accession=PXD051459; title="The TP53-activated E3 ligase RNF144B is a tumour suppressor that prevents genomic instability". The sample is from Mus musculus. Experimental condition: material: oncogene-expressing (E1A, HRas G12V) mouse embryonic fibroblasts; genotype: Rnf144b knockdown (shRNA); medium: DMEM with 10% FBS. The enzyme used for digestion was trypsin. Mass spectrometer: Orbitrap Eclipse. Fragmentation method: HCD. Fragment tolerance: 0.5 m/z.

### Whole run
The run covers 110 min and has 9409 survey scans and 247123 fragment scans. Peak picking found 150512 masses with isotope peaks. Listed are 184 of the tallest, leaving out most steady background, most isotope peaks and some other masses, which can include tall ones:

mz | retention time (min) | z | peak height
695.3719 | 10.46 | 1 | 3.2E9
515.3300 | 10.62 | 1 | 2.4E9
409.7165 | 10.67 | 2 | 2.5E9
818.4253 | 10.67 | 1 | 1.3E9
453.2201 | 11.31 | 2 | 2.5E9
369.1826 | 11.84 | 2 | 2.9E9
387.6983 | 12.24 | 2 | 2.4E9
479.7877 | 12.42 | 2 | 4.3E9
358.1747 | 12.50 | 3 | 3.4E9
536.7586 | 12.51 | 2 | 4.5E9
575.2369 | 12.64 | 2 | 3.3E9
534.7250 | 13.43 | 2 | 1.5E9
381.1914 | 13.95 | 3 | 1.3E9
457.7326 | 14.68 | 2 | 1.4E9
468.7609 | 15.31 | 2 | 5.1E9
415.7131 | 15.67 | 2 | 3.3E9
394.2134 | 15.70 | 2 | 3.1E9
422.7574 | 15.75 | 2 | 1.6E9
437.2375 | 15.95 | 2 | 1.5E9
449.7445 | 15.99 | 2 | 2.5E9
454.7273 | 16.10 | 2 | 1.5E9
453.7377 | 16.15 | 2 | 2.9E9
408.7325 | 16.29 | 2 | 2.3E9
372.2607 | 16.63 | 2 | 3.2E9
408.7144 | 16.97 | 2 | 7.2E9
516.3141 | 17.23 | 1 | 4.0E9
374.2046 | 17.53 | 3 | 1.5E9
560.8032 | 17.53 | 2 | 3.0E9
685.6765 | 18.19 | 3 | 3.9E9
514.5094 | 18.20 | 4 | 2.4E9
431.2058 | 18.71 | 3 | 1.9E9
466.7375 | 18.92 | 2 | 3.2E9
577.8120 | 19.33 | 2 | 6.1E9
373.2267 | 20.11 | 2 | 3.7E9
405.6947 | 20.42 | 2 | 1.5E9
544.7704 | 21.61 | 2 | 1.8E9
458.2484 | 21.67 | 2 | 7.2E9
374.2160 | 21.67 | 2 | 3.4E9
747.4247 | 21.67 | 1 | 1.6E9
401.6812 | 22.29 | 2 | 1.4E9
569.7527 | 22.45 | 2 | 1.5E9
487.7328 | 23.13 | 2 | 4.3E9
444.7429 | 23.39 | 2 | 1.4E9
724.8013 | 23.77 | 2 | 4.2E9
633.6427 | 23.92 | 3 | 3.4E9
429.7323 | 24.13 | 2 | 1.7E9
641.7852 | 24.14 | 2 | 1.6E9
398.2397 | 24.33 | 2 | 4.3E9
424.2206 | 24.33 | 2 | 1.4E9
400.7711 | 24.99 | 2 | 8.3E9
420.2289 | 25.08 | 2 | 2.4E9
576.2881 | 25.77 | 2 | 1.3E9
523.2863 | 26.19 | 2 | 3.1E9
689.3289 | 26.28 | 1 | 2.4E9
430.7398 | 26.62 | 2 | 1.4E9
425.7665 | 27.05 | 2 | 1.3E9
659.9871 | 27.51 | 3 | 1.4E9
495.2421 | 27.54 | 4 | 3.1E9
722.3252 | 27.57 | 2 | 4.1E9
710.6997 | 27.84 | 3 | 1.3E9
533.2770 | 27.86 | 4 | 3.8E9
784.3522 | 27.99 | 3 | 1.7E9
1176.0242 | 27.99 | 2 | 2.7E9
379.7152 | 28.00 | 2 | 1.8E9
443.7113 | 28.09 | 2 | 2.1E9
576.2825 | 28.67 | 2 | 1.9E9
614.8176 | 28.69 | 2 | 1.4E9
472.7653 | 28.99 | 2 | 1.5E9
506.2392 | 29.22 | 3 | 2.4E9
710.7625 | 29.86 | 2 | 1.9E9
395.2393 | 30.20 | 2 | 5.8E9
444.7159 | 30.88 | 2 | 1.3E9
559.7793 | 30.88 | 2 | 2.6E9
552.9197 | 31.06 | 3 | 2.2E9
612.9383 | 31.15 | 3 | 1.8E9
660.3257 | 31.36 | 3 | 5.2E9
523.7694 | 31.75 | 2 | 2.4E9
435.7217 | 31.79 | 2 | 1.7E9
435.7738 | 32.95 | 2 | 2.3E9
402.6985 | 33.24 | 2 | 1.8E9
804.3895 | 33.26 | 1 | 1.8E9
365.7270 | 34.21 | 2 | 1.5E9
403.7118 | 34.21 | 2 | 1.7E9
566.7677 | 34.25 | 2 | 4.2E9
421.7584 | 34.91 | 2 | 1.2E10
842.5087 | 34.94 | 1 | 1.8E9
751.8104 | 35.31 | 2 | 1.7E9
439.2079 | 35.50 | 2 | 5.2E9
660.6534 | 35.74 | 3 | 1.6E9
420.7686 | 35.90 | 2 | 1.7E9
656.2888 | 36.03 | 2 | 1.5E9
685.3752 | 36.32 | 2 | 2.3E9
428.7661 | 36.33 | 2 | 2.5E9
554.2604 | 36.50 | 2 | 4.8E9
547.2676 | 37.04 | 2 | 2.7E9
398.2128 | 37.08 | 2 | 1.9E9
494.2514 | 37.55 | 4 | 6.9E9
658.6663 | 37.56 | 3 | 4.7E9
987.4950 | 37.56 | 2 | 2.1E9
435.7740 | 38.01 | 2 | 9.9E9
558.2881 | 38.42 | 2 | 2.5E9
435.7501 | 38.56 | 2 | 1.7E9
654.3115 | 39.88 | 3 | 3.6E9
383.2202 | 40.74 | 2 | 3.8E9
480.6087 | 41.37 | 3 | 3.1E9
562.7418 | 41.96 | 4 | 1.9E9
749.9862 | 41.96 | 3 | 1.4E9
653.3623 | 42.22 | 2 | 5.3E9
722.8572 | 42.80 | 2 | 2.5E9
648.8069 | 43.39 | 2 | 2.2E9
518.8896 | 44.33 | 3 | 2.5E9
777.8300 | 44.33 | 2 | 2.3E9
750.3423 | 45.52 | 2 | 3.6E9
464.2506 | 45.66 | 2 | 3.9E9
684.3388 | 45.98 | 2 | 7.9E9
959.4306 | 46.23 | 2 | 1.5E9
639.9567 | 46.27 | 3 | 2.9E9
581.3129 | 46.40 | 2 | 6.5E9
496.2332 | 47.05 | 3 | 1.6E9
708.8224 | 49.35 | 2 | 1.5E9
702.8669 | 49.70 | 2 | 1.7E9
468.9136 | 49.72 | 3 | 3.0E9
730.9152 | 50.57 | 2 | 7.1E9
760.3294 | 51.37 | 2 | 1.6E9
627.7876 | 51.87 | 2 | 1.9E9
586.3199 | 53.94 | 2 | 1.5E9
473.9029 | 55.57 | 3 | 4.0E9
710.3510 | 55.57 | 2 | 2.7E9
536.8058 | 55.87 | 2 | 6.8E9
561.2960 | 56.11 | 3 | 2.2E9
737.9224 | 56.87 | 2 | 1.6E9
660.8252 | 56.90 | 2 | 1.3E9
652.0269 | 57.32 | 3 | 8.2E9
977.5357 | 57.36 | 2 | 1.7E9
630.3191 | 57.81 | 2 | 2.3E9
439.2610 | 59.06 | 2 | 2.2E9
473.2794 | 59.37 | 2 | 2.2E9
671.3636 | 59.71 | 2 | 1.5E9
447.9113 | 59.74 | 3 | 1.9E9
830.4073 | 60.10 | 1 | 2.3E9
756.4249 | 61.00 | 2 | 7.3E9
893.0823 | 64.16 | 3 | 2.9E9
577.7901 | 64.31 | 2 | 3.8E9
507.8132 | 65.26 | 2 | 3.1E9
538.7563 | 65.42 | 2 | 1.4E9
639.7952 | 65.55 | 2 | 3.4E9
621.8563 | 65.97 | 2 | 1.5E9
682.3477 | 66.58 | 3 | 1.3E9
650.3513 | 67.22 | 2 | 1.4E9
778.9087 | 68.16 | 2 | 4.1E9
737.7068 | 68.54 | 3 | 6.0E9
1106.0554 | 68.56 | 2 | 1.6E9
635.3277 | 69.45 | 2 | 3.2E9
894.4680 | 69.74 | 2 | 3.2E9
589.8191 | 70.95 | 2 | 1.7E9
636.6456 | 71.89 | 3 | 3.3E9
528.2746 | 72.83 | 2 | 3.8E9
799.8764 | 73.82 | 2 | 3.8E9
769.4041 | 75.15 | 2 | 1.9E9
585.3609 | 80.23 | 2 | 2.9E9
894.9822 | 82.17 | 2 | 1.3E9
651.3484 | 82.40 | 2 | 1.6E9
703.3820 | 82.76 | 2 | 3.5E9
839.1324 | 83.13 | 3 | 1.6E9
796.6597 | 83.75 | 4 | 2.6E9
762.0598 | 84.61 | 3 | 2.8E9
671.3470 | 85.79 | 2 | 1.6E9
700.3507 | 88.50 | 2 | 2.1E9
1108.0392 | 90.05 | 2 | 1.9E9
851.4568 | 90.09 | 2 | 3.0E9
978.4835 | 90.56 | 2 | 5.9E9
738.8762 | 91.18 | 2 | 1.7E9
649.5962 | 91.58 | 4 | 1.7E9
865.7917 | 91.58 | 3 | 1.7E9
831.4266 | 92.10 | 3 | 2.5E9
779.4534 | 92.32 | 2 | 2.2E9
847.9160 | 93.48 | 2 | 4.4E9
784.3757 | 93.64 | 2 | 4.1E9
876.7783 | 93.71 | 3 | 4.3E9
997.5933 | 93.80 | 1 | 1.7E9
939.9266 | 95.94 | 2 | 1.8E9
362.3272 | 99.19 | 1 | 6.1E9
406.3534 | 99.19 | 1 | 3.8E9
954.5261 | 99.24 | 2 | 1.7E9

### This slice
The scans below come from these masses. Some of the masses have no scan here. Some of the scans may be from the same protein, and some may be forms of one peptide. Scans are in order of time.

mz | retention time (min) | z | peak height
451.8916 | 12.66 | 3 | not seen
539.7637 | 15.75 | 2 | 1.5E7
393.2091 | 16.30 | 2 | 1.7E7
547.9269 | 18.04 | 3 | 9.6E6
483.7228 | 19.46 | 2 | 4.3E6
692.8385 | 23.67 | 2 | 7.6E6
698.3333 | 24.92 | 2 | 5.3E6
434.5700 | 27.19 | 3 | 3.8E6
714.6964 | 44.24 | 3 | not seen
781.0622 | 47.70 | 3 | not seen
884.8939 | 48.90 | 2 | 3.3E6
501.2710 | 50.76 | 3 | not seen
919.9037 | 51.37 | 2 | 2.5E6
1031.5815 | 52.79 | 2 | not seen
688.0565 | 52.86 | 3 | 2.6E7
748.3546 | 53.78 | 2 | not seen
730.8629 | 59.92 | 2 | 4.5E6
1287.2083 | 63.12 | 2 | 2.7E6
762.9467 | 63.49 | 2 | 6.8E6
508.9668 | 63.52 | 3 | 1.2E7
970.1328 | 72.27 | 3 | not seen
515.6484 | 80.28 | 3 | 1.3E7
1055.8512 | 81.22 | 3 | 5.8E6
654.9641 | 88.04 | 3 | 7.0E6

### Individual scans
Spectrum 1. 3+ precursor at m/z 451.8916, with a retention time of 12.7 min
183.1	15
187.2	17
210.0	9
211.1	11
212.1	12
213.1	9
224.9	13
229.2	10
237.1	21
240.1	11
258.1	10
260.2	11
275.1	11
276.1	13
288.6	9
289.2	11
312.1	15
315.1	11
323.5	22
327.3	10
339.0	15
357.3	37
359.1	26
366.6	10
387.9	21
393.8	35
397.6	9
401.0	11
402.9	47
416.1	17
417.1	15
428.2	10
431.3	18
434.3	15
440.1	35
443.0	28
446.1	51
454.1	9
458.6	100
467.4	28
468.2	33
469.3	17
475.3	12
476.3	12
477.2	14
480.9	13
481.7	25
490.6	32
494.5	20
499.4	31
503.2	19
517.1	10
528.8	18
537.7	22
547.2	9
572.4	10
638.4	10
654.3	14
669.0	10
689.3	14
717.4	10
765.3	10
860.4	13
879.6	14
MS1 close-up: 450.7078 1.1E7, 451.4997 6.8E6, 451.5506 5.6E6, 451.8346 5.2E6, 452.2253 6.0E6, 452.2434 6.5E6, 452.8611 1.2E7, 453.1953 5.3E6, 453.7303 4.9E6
Peptide: QEVHC(+57.02)QNTPLK
ID confidence: very high
Protein: Anillin (Anln, Q8K298)
Labelled peaks:
258.1  b_2+
260.2  y_2+
357.3  y_3+ or b_3+
440.1  b_7-H2O++
446.1  p-H2O+++
458.6  y_4+
490.6  b_8-H2O++ or y_8-H2O++
494.5  b_4+
499.4  y_8++ or b_8++
572.4  y_5+
654.3  b_5+
860.4  y_7+

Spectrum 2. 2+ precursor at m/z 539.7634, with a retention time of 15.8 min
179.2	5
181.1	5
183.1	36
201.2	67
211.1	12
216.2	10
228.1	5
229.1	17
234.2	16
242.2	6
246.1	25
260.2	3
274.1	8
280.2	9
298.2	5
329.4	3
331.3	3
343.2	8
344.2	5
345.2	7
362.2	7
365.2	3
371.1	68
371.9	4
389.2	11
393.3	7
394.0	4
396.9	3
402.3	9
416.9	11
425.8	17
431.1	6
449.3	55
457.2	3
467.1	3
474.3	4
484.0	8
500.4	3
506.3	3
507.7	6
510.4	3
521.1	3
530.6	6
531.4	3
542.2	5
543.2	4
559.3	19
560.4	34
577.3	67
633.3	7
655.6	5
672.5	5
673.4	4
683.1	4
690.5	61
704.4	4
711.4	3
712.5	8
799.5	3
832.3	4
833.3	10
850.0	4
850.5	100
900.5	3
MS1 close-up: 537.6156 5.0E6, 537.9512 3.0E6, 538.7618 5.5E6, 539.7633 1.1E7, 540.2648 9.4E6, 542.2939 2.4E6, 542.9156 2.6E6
Peptide: EVC(+57.02)LQSQSK
ID confidence: very high
Protein: Anillin (Anln, Q8K298)
Labelled peaks:
201.2  a_2+
211.1  b_2-H2O+
216.2  y_2-H2O+ or y_4-H2O++
229.1  b_2+
234.2  y_2+
280.2  y_5-H2O++
345.2  y_3-NH3+
362.2  y_3+
371.1  b_3-H2O+
371.9  b_3-H2O+ isotope
389.2  b_3+
416.9  y_7-H2O++
425.8  y_7++
449.3  y_4+
474.3  a_4+
559.3  y_5-H2O+
577.3  y_5+
672.5  y_6-H2O+
690.5  y_6+
833.3  y_7-NH3+
850.5  y_7+

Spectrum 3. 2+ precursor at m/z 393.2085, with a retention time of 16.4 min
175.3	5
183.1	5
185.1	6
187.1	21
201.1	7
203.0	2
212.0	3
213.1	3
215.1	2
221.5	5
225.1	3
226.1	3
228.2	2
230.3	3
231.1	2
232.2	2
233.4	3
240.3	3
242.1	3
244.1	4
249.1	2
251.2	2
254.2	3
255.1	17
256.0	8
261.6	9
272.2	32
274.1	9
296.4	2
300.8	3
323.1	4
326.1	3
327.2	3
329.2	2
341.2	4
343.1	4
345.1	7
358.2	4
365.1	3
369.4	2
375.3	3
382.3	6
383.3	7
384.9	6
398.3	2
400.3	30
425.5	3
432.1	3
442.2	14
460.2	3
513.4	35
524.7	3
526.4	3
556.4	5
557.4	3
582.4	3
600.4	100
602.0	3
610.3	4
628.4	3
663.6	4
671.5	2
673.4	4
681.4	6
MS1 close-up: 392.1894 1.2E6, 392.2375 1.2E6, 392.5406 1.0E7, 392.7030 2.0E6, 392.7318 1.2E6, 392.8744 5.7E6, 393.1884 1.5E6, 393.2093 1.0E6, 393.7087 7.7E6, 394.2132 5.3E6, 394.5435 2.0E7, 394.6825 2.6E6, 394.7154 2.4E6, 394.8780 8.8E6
Peptide: NNNGLPR with an M+1 precursor
ID confidence: very high
Protein: Broad substrate specificity ATP-binding cassette transporter ABCG2 (Abcg2, Q7TMS5)
Labelled peaks:
175.3  y_1+
212.0  b_2-NH3+
255.1  y_2-NH3+
272.2  y_2+
326.1  b_3-NH3+
382.3  b_4-H2O+
400.3  b_4+
442.2  y_4+
513.4  b_5+
556.4  y_5+
610.3  b_6+

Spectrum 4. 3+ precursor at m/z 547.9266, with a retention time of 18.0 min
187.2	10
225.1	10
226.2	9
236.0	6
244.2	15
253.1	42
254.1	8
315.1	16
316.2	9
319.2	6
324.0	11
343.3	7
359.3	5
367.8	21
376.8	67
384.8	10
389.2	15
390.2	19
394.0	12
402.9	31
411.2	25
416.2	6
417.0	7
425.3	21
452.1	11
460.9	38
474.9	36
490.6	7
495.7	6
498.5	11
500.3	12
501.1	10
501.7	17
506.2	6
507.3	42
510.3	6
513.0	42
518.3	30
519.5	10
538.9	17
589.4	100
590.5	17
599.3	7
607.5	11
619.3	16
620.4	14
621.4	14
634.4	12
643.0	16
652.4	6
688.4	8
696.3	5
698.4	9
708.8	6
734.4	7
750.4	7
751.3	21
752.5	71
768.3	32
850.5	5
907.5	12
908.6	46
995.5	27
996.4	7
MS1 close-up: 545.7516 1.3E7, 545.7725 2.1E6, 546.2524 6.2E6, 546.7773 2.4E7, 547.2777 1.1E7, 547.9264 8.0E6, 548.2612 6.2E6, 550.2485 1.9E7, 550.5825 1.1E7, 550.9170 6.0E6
Peptide: no confident match

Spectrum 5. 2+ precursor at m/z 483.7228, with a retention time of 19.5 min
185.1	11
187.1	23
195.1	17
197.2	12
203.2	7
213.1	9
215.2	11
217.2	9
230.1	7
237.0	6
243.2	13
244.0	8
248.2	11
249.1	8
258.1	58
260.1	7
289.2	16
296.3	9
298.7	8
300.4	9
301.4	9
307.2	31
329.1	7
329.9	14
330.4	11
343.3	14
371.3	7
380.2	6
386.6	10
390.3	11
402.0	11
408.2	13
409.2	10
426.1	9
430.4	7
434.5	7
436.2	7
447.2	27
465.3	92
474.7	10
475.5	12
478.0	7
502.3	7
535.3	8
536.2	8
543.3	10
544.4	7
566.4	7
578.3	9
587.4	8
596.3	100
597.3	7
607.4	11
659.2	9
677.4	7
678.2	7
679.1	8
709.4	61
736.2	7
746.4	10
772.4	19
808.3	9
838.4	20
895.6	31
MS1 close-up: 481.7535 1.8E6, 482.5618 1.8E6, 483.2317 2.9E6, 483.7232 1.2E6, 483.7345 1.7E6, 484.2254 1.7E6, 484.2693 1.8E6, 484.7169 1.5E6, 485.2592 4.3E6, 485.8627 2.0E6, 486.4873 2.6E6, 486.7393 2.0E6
Peptide: AGELMGTC(+57.02)K
ID confidence: very high
Protein: Denticleless protein homolog (Dtl, Q3TLR7)
Labelled peaks:
230.1  a_3+
258.1  b_3+
289.2  y_2-H2O+
298.7  y_5++
307.2  y_2+
343.3  a_4+
371.3  b_4+
408.2  y_3+
465.3  y_4+
474.7  p-H2O++
502.3  b_5+
596.3  y_5+
597.3  y_5+ isotope
709.4  y_6+
838.4  y_7+
895.6  y_8+

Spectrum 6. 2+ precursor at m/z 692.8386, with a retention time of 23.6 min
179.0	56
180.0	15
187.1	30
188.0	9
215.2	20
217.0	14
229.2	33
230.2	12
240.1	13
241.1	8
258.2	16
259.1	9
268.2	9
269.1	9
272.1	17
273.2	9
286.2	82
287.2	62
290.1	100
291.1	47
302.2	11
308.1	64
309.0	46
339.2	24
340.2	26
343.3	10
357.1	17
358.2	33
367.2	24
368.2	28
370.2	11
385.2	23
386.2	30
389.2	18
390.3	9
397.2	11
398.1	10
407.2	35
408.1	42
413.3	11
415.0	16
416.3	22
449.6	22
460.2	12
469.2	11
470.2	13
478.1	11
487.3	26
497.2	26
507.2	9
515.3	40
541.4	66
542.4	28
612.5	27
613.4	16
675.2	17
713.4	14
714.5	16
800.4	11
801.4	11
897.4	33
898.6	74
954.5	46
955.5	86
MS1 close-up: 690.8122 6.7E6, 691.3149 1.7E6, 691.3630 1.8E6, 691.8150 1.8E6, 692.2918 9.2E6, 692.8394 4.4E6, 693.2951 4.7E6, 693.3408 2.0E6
Peptide: VDSEGPSTAPTAPR
ID confidence: very high
Protein: Multiple myeloma tumor-associated protein 2 homolog (Mmtag2, Q99LX5)
Labelled peaks:
187.1  a_2+
215.2  b_2+
272.1  y_2+
302.2  b_3+
343.3  y_3+
413.3  b_4-H2O+
449.6  y_9++
460.2  a_5+
470.2  b_5-H2O+
541.4  y_5+
542.4  y_5+ isotope
612.5  y_6+
713.4  y_7+
800.4  y_8+
897.4  y_9+
954.5  y_10+

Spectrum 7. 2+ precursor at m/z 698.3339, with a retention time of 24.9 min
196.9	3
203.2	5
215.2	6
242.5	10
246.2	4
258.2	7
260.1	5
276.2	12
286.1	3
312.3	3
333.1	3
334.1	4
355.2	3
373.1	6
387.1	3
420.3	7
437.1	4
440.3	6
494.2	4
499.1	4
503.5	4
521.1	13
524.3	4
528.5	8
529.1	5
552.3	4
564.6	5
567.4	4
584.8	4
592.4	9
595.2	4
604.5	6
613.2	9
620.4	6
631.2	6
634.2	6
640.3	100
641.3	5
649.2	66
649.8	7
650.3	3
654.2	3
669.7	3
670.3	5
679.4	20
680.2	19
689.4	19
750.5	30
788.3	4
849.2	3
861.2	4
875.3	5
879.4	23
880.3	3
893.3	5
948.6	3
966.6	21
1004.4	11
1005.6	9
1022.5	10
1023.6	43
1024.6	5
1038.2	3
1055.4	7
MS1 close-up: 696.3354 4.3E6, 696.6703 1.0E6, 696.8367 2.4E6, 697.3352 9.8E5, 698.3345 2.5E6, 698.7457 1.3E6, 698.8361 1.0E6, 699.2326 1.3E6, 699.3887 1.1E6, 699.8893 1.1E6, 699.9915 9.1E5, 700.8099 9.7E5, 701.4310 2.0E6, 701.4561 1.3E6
Peptide: GLN(+0.98)SGSEASATSSVK
ID confidence: high
Protein: Anillin (Anln, Q8K298)
Labelled peaks:
246.2  y_2+
258.2  a_3+
286.1  b_3+
333.1  y_3+
355.2  b_4-H2O+
373.1  b_4+
420.3  y_4+
499.1  b_6-H2O+
521.1  y_5+
592.4  y_6+
613.2  y_13++
679.4  y_7+
689.4  p-H2O++
750.5  y_8+
875.3  b_10+
879.4  y_9+
880.3  y_9+ isotope
966.6  y_10+
1023.6  y_11+
1024.6  y_11+ isotope

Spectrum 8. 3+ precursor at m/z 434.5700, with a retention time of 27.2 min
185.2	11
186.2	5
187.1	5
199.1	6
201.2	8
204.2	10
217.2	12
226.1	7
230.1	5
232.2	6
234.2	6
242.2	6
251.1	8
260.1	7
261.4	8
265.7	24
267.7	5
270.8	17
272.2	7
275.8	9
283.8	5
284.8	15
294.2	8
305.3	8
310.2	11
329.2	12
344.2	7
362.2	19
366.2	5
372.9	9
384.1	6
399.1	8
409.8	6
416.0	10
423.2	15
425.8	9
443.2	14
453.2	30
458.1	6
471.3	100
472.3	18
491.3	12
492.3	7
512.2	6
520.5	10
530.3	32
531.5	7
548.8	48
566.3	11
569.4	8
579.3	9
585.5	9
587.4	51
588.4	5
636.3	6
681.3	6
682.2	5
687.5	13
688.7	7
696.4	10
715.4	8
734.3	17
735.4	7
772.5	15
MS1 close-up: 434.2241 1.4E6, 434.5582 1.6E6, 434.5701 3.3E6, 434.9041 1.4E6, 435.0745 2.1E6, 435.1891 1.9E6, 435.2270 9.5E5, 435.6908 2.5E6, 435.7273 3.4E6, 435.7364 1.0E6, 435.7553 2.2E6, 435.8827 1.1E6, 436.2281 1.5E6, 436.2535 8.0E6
Peptide: RLGGSPFGPAGTGK
ID confidence: very high
Protein: Cytoplasmic dynein 1 heavy chain 1 (Dync1h1, Q9JHU4)
Labelled peaks:
204.2  y_2+
217.2  y_5++
265.7  y_6++
284.8  b_6++
294.2  y_7++
305.3  y_3+
344.2  y_4-H2O+
362.2  y_4+
453.2  b_5-H2O+
471.3  b_5+
472.3  b_5+ isotope
530.3  y_6+
531.5  y_6+ isotope
587.4  y_7+
588.4  y_7+ isotope
715.4  b_7+
734.3  y_8+
735.4  y_8+ isotope
772.5  b_8+

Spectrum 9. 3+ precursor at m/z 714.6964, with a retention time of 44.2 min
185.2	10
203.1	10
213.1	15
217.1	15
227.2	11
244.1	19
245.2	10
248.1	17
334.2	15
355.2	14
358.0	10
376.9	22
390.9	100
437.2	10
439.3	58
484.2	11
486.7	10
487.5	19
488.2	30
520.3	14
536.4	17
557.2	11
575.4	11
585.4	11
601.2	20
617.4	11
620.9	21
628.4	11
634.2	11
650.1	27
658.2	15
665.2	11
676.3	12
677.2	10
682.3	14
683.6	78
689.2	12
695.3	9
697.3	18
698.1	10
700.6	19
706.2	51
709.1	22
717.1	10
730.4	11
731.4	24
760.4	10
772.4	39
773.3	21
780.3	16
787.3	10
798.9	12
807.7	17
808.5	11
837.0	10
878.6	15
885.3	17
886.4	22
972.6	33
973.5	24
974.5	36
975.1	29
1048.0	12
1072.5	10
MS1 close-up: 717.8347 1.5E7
Peptide: SRFEYPPPPVSLGSSSHAAR
ID confidence: very high
Protein: Probable E3 ubiquitin-protein ligase IRF2BPL (Irf2bpl, Q8K3X4)
Labelled peaks:
244.1  b_2+
390.9  b_6++
437.2  y_4-NH3+
439.3  b_7++
486.7  y_10++
488.2  b_8++
520.3  b_4+
536.4  y_11++ or b_9++
628.4  y_6+
683.6  b_5+
697.3  y_7-H2O+
730.4  y_15++
772.4  y_8+
773.3  y_8+ isotope
780.3  b_6+
885.3  y_9+
972.6  y_10+
973.5  y_10+ isotope
974.5  b_8+

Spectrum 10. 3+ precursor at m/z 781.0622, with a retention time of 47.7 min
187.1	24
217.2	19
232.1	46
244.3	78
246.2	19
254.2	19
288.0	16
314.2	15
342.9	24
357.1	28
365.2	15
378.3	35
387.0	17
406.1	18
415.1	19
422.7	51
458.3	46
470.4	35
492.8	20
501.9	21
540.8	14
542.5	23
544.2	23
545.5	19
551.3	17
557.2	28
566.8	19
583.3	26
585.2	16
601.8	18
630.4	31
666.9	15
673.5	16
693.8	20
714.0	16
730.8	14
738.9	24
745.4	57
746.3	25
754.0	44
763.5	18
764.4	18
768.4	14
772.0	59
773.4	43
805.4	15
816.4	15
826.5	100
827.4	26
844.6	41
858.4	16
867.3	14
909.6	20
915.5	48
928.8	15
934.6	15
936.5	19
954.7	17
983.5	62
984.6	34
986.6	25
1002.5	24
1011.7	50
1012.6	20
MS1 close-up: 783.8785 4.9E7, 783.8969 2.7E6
Peptide: RMQQASAAASEAQGQPVC(+57.02)LLPK
ID confidence: very high
Protein: Arginyl-tRNA--protein transferase 1 (Ate1, Q9Z2A5)
Labelled peaks:
244.3  y_2+
422.7  b_8++
458.3  b_9++
470.4  y_4+
501.9  b_10++
601.8  b_12++
630.4  y_5+
714.0  y_13++
773.4  b_7+
816.4  a_8+
826.5  y_7+
915.5  b_9+
936.5  b_18++ or y_8-H2O+
954.7  y_8+
1002.5  b_10+
1011.7  y_9+
1012.6  y_9+ isotope

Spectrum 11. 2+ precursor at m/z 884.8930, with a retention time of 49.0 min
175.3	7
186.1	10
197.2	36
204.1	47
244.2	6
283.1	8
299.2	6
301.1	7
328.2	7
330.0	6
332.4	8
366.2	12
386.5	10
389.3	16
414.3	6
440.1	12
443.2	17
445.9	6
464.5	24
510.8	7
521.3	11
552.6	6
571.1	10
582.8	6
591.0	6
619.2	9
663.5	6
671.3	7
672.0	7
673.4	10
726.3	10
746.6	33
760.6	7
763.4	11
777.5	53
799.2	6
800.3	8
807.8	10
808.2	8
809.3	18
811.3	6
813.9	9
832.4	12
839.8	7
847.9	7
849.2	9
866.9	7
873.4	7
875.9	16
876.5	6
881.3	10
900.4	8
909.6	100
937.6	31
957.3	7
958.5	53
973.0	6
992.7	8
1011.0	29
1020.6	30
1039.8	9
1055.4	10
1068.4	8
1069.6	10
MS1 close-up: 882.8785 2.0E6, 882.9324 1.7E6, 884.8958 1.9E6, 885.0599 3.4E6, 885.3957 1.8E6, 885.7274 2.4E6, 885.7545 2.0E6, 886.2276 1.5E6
Peptide: PVMDQTC(+57.02)C(+57.02)PQYTIR
ID confidence: very high
Protein: Arginyl-tRNA--protein transferase 1 (Ate1, Q9Z2A5)
Labelled peaks:
175.3  y_1+
197.2  b_2+
328.2  b_3+
389.3  y_3+
443.2  b_4+
663.5  y_5-NH3+
777.5  y_6+
832.4  b_7+
875.9  p-H2O++
937.6  y_7+

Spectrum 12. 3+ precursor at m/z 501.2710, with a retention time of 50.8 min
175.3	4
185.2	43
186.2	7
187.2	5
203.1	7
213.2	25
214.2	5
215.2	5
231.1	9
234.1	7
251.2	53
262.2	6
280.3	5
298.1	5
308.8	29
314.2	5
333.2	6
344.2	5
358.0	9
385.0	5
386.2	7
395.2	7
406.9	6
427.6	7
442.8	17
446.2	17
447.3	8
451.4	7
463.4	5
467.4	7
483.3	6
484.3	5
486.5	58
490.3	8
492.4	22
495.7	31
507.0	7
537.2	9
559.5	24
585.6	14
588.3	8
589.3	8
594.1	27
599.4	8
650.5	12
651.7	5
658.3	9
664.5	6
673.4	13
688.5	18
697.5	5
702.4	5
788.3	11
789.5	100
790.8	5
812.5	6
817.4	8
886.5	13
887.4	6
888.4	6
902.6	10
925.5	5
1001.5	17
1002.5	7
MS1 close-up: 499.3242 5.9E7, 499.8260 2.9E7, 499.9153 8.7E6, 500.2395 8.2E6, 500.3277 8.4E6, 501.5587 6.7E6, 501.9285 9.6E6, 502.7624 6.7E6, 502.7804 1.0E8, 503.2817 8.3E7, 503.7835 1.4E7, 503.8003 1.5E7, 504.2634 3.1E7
Peptide: MAATAAVPGAAAGRASK with an M+1 precursor
ID confidence: very high
Protein: Translation initiation factor eIF2B subunit epsilon (Eif2b5, Q8CHW4)
Labelled peaks:
185.2  b_2-H2O+
203.1  b_2+
231.1  y_4++
234.1  y_2+
308.8  b_7++
446.2  b_5+
492.4  b_12++
589.3  y_6+
788.3  y_9+

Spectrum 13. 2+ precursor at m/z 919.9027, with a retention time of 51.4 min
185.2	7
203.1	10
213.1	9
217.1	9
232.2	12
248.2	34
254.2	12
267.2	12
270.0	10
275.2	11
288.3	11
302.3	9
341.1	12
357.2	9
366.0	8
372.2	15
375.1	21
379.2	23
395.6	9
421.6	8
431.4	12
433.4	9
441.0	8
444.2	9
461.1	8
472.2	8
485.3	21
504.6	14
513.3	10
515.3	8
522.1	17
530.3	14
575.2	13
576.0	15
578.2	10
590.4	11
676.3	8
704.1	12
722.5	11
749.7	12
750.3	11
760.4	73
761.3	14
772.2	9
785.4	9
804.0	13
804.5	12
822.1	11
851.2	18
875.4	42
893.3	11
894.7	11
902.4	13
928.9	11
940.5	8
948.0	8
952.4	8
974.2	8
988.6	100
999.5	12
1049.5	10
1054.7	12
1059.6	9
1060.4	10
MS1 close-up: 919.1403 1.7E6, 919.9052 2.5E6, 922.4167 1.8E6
Peptide: SC(+57.02)NC(+57.02)VTELDGQAESLR
ID confidence: very high
Protein: Denticleless protein homolog (Dtl, Q3TLR7)
Labelled peaks:
248.2  b_2+
288.3  y_2+
357.2  y_3-H2O+
375.1  y_3+
522.1  b_4+
575.2  y_5+
704.1  b_6-H2O+
760.4  y_7+
761.3  y_7+ isotope
851.2  b_7+
875.4  y_8+
988.6  y_9+

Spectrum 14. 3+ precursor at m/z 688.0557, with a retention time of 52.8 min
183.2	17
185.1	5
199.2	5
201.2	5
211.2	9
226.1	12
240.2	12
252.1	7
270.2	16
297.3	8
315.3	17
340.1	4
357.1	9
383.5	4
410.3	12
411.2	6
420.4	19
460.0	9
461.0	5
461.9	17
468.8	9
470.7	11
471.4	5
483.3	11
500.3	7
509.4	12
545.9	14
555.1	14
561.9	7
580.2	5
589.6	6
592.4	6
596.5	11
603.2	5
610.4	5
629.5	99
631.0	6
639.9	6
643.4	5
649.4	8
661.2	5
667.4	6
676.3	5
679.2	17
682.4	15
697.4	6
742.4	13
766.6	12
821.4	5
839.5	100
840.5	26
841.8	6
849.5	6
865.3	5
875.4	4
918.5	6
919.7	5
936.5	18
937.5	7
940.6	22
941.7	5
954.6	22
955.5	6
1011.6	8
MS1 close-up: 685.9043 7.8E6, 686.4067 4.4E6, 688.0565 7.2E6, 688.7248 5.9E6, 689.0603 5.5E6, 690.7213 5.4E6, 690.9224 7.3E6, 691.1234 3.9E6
Peptide: EKPQALVTSPATPLPAGSGIK
ID confidence: very high
Protein: Craniofacial development protein 1 (Cfdp1, O88271)
Labelled peaks:
240.2  b_2-H2O+
315.3  y_7++
420.4  y_9++
461.9  y_10-H2O++
470.7  y_10++
483.3  b_4+
545.9  y_12-H2O++
555.1  y_12++
561.9  b_11++
629.5  y_7+
661.2  b_13++
667.4  b_6+
682.4  p-H2O+++
742.4  y_8+
766.6  b_7+
839.5  y_9+
840.5  y_9+ isotope
849.5  b_8-H2O+
936.5  b_9-H2O+
940.6  y_10+
941.7  y_10+ isotope
954.6  b_9+
955.5  b_9+ isotope
1011.6  y_11+

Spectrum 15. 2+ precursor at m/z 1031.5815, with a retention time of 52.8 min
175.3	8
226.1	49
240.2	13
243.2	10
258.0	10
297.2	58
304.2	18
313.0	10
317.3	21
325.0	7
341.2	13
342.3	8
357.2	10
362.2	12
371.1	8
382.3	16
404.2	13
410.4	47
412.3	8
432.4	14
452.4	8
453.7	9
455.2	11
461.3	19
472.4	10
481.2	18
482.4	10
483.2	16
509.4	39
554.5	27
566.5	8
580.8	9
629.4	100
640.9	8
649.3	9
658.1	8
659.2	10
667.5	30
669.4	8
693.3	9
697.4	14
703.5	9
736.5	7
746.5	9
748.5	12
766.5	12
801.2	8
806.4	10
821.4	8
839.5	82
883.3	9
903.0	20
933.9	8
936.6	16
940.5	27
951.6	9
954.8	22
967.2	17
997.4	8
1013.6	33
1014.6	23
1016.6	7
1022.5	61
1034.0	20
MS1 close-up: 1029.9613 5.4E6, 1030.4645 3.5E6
The same neutral mass as scan 14, in a different charge state and at about the same time. Shared peaks include that scan's b_4+, b_6+, b_7+, y_7+, y_9+ and y_10+.
Peptide: EKPQALVTSPATPLPAGSGIK
ID confidence: very high
Protein: Craniofacial development protein 1 (Cfdp1, O88271)
Labelled peaks:
240.2  b_2-H2O+
243.2  y_2-NH3+
258.0  b_2+
317.3  y_3+
404.2  y_4+
455.2  a_4+
461.3  y_5+
483.2  b_4+
554.5  b_5+
629.4  y_7+
649.3  b_6-H2O+
667.5  b_6+
748.5  b_7-H2O+
766.5  b_7+
839.5  y_9+
903.0  y_19++
936.6  b_9-H2O+
940.5  y_10+
967.2  y_20++
1022.5  p-H2O++

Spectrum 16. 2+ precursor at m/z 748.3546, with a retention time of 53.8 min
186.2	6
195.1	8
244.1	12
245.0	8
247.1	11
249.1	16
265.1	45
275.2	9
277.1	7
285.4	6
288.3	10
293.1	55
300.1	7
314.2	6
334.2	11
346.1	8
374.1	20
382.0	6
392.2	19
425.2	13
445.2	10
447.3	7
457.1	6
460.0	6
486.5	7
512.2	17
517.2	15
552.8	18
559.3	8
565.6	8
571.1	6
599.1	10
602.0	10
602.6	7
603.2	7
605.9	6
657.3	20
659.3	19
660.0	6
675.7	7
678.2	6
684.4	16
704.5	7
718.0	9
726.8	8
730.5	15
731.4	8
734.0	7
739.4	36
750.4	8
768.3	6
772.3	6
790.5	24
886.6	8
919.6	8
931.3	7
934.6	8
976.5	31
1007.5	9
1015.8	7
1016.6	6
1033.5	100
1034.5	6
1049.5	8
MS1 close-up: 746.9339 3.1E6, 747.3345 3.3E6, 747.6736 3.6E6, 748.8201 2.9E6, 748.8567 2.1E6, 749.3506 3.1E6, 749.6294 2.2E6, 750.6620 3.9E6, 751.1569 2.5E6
Peptide: EYVAGGEMFSHLR
ID confidence: very high
Protein: cAMP-dependent protein kinase catalytic subunit alpha (Prkaca, P05132)
Labelled peaks:
265.1  a_2+
275.2  b_2-H2O+
288.3  y_2+
293.1  b_2+
374.1  b_3-H2O+
392.2  b_3+
425.2  y_3+
445.2  b_4-H2O+
512.2  y_4+
517.2  y_9++
552.8  y_10++
559.3  b_6-H2O+
659.3  y_5+
739.4  p-H2O++
772.3  y_6-H2O+
790.5  y_6+
919.6  y_7+
976.5  y_8+
1033.5  y_9+
1034.5  y_9+ isotope

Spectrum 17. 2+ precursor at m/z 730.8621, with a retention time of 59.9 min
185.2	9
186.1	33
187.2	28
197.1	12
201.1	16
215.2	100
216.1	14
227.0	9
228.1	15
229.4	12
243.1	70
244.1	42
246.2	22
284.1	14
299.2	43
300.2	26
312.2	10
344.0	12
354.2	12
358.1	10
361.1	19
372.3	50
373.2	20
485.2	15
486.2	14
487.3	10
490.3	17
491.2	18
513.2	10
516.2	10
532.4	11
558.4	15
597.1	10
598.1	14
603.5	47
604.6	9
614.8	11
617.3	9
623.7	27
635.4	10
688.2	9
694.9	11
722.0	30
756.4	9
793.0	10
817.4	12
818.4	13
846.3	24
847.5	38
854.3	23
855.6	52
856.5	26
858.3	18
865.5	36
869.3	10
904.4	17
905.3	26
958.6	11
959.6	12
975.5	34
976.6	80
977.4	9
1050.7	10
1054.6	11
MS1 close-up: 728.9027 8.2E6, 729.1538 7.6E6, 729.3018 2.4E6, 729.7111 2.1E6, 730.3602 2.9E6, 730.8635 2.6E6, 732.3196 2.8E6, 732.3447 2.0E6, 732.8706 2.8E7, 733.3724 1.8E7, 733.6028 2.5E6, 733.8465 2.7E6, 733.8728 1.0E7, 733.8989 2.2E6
Peptide: IEELENEIEDVK with an M+1 precursor
ID confidence: very high
Protein: Centromere protein H (Cenph, Q9QYM8)
Labelled peaks:
215.2  a_2+
243.1  b_2+
246.2  y_2+
354.2  b_3-H2O+
361.1  y_3+
372.3  b_3+
485.2  b_4+
490.3  y_4+
603.5  y_5+
604.6  y_5+ isotope
846.3  y_7+
975.5  y_8+

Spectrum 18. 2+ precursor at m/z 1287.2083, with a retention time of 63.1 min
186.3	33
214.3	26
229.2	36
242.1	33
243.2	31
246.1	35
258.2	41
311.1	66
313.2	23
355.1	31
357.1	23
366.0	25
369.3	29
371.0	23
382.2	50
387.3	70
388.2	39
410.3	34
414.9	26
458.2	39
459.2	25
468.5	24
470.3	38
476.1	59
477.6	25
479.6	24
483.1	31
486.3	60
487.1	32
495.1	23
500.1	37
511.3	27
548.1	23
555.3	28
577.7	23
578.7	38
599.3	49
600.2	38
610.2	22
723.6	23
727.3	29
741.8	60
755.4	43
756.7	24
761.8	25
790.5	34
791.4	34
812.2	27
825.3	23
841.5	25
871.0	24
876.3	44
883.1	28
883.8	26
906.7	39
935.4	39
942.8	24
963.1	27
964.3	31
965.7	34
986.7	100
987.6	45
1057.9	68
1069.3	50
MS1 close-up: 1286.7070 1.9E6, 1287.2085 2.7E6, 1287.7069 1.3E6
Peptide: VVAVTRTNSDLVSLAKEVSQMVAR
ID confidence: low
Protein: Carbonyl reductase 2 (Cbr2, F6YNX9), if the peptide is right
Labelled peaks:
242.1  a_3+
246.1  y_2+
369.3  b_4+
458.2  y_4-H2O+
470.3  b_5+
476.1  y_4+
727.3  b_7+
790.5  y_7+
841.5  b_8+

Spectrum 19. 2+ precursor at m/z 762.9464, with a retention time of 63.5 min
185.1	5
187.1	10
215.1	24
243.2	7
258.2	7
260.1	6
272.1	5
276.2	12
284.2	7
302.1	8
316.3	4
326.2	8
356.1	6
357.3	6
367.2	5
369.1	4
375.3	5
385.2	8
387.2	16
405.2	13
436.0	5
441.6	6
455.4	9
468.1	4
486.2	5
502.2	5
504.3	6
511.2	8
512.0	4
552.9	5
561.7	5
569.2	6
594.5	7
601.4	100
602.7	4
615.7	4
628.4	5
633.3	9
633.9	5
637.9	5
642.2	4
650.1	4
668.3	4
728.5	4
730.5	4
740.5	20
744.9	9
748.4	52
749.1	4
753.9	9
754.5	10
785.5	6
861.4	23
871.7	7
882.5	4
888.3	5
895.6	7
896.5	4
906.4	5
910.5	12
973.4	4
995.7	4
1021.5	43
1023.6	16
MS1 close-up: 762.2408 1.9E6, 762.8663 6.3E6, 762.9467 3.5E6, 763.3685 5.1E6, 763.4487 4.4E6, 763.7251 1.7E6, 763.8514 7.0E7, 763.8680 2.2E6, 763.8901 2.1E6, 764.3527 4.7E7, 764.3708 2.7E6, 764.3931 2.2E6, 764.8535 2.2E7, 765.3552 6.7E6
Peptide: LRQNLDGLLNQLK
ID confidence: very high
Protein: Cytoplasmic dynein 1 heavy chain 1 (Dync1h1, Q9JHU4)
Labelled peaks:
243.2  y_2-NH3+
260.1  y_2+
502.2  y_4+
728.5  y_6+
740.5  b_6+
753.9  p-H2O++
785.5  y_7+
910.5  b_8+
1023.6  b_9+

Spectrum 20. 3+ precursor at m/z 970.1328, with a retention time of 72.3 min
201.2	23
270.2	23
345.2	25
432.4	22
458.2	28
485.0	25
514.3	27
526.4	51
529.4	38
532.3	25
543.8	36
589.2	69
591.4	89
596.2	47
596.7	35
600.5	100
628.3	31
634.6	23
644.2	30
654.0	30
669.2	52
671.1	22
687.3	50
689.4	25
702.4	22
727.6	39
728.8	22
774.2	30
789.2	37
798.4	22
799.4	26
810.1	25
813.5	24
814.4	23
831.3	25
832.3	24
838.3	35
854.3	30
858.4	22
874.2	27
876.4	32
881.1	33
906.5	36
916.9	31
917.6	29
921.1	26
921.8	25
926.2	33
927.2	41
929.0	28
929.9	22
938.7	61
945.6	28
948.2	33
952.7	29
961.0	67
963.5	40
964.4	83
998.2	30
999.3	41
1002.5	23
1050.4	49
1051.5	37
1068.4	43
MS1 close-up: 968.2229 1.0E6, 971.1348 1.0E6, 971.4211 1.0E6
Peptide: PGTMAAASSGPASLSSVASSPMSSSLGTAGQR
ID confidence: high
Protein: SH3 domain-containing kinase-binding protein 1 (Sh3kbp1, Q8R550)
Labelled peaks:
458.2  b_5+
514.3  y_5-H2O+
529.4  b_6+
532.3  y_5+
589.2  y_6+
687.3  b_8+ or b_16++
702.4  y_7+
774.2  b_9+
789.2  y_8+
813.5  b_10-H2O+
831.3  b_10+
858.4  y_9-H2O+
876.4  y_9+
963.5  y_10+
964.4  p-H2O+++
999.3  b_12+
1068.4  y_23++

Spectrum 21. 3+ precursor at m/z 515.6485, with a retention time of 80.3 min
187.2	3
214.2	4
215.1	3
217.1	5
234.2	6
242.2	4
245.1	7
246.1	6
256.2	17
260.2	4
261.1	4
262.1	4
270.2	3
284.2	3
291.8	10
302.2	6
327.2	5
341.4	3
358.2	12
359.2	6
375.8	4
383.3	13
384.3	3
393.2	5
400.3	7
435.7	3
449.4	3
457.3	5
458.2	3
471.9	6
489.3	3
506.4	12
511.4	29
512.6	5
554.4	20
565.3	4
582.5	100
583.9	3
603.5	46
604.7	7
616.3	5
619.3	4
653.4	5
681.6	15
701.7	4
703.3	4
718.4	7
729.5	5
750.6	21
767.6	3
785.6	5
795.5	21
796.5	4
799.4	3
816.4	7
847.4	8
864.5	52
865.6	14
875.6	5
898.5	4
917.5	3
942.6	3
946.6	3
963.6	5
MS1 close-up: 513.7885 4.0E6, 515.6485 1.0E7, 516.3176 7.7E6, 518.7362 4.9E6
Peptide: RILQAVNFPFLVK
ID confidence: very high
Protein: cAMP-dependent protein kinase catalytic subunit alpha (Prkaca, P05132)
Labelled peaks:
242.2  a_2+
256.2  b_4++
270.2  b_2+
291.8  b_5++
375.8  y_6++
383.3  b_3+
384.3  b_3+ isotope
471.9  b_8++
506.4  y_4+
511.4  b_4+
512.6  b_4+ isotope
554.4  a_5+
603.5  y_5+
681.6  b_6+
750.6  y_6+
795.5  b_7+
796.5  b_7+ isotope
847.4  y_7-NH3+
864.5  y_7+
865.6  y_7+ isotope
942.6  b_8+
963.6  y_8+

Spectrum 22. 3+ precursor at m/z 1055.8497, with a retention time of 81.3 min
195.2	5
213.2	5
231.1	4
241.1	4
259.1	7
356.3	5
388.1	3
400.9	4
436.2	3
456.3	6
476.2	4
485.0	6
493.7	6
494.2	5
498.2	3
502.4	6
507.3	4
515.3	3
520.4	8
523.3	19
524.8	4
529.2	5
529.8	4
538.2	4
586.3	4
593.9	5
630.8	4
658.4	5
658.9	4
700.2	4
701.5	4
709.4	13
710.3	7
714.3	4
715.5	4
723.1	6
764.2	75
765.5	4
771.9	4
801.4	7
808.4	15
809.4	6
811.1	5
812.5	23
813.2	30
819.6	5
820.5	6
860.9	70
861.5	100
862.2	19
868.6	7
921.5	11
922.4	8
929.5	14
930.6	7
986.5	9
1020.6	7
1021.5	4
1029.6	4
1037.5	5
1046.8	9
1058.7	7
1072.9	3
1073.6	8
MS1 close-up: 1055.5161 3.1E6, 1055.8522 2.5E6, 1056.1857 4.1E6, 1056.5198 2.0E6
Peptide: RGGGGSGGGGTQGAEEEPPPPLQAVLVADSFNR with an M+1 precursor
ID confidence: high
Protein: Translation initiation factor eIF2B subunit epsilon (Eif2b5, Q8CHW4)
Labelled peaks:
436.2  y_3+
523.3  y_4+
529.2  b_7+
586.3  b_8+
658.4  b_16++
709.4  y_6+
710.3  y_6+ isotope
764.2  y_14++
801.4  b_11+
808.4  y_7+
809.4  y_7+ isotope
812.5  y_15++
860.9  y_16++
868.6  b_20++
921.5  y_8+
922.4  y_8+ isotope
929.5  b_12+
930.6  b_12+ isotope
986.5  b_13+
1020.6  y_9+
1021.5  y_9+ isotope
1037.5  b_23++

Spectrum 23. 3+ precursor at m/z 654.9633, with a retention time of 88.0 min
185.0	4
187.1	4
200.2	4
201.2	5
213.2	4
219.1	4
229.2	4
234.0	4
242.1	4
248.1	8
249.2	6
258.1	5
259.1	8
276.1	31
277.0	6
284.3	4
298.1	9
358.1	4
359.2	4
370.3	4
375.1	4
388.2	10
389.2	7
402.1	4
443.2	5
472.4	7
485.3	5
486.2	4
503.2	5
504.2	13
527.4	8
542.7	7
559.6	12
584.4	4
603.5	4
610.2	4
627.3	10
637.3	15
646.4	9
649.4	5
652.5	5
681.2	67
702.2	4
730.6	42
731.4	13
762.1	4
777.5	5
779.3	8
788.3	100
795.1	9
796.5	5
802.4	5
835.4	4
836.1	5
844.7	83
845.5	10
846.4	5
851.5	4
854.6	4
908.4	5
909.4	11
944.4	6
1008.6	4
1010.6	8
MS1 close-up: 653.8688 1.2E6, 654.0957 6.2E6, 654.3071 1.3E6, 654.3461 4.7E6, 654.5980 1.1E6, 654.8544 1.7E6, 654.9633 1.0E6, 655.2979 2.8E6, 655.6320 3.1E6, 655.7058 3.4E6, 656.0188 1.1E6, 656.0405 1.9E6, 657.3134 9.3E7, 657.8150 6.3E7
Peptide: DC(+57.02)IDVGWWEGELN(+0.98)GRR
ID confidence: high
Protein: SH3 domain-containing kinase-binding protein 1 (Sh3kbp1, Q8R550)
Labelled peaks:
248.1  a_2+
276.1  b_2+
388.2  y_3+
503.2  y_4+
504.2  b_4+
559.6  y_9++
652.5  y_10++
681.2  y_11++
730.6  y_12++
788.3  b_13++ or y_13++
802.4  y_7+
844.7  y_14++

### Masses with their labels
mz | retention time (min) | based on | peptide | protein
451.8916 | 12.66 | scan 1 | QEVHC(+57.02)QNTPLK | Anln
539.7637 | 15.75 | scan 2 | EVC(+57.02)LQSQSK | Anln
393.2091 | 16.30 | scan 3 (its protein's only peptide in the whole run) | NNNGLPR with an M+1 precursor | Abcg2 (rests on one peptide)
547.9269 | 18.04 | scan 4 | unknown | -
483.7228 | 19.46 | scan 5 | AGELMGTC(+57.02)K | Dtl
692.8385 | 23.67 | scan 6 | VDSEGPSTAPTAPR | Mmtag2
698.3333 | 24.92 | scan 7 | GLN(+0.98)SGSEASATSSVK | Anln
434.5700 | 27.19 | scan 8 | RLGGSPFGPAGTGK | Dync1h1
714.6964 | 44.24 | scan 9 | SRFEYPPPPVSLGSSSHAAR | Irf2bpl
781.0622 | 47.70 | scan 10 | RMQQASAAASEAQGQPVC(+57.02)LLPK | Ate1
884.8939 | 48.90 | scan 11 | PVMDQTC(+57.02)C(+57.02)PQYTIR | Ate1
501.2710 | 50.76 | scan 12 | MAATAAVPGAAAGRASK with an M+1 precursor | Eif2b5
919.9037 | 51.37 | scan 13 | SC(+57.02)NC(+57.02)VTELDGQAESLR | Dtl
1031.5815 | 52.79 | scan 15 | EKPQALVTSPATPLPAGSGIK | Cfdp1
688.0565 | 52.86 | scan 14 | EKPQALVTSPATPLPAGSGIK | Cfdp1
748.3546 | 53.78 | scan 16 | EYVAGGEMFSHLR | Prkaca
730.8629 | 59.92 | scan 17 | IEELENEIEDVK with an M+1 precursor | Cenph
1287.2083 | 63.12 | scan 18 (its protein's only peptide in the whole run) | VVAVTRTNSDLVSLAKEVSQMVAR (uncertain) | Cbr2, if the peptide is right (rests on one peptide)
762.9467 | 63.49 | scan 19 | LRQNLDGLLNQLK | Dync1h1
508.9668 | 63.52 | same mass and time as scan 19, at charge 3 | LRQNLDGLLNQLK | Dync1h1
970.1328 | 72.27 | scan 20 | PGTMAAASSGPASLSSVASSPMSSSLGTAGQR | Sh3kbp1
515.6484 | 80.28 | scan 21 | RILQAVNFPFLVK | Prkaca
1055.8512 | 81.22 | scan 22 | RGGGGSGGGGTQGAEEEPPPPLQAVLVADSFNR with an M+1 precursor | Eif2b5
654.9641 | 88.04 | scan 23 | DC(+57.02)IDVGWWEGELN(+0.98)GRR | Sh3kbp1

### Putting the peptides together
- Scans 1, 2 and 7: 3 peptides of Anillin (Anln, Q8K298). These scans cover residues 128-142, 346-354 and 460-470 of its 1121 residues.
- Scans 5 and 13: 2 peptides of Denticleless protein homolog (Dtl, Q3TLR7). These scans cover residues 129-137 and 569-584 of its 729 residues.
- Scans 8 and 19: 2 peptides of Cytoplasmic dynein 1 heavy chain 1 (Dync1h1, Q9JHU4). These scans cover residues 1357-1369 and 1897-1910 of its 4644 residues.
- Scans 10 and 11: 2 peptides of Arginyl-tRNA--protein transferase 1 (Ate1, Q9Z2A5). These scans cover residues 65-78 and 222-243 of its 516 residues.
- Scans 12 and 22: 2 peptides of Translation initiation factor eIF2B subunit epsilon (Eif2b5, Q8CHW4). These scans cover residues 1-50 of its 717 residues.
- Scans 16 and 21: 2 peptides of cAMP-dependent protein kinase catalytic subunit alpha (Prkaca, P05132). These scans cover residues 94-106 and 122-134 of its 351 residues.
- Scans 20 and 23: 2 peptides of SH3 domain-containing kinase-binding protein 1 (Sh3kbp1, Q8R550). These scans cover residues 344-359 and 597-628 of its 709 residues.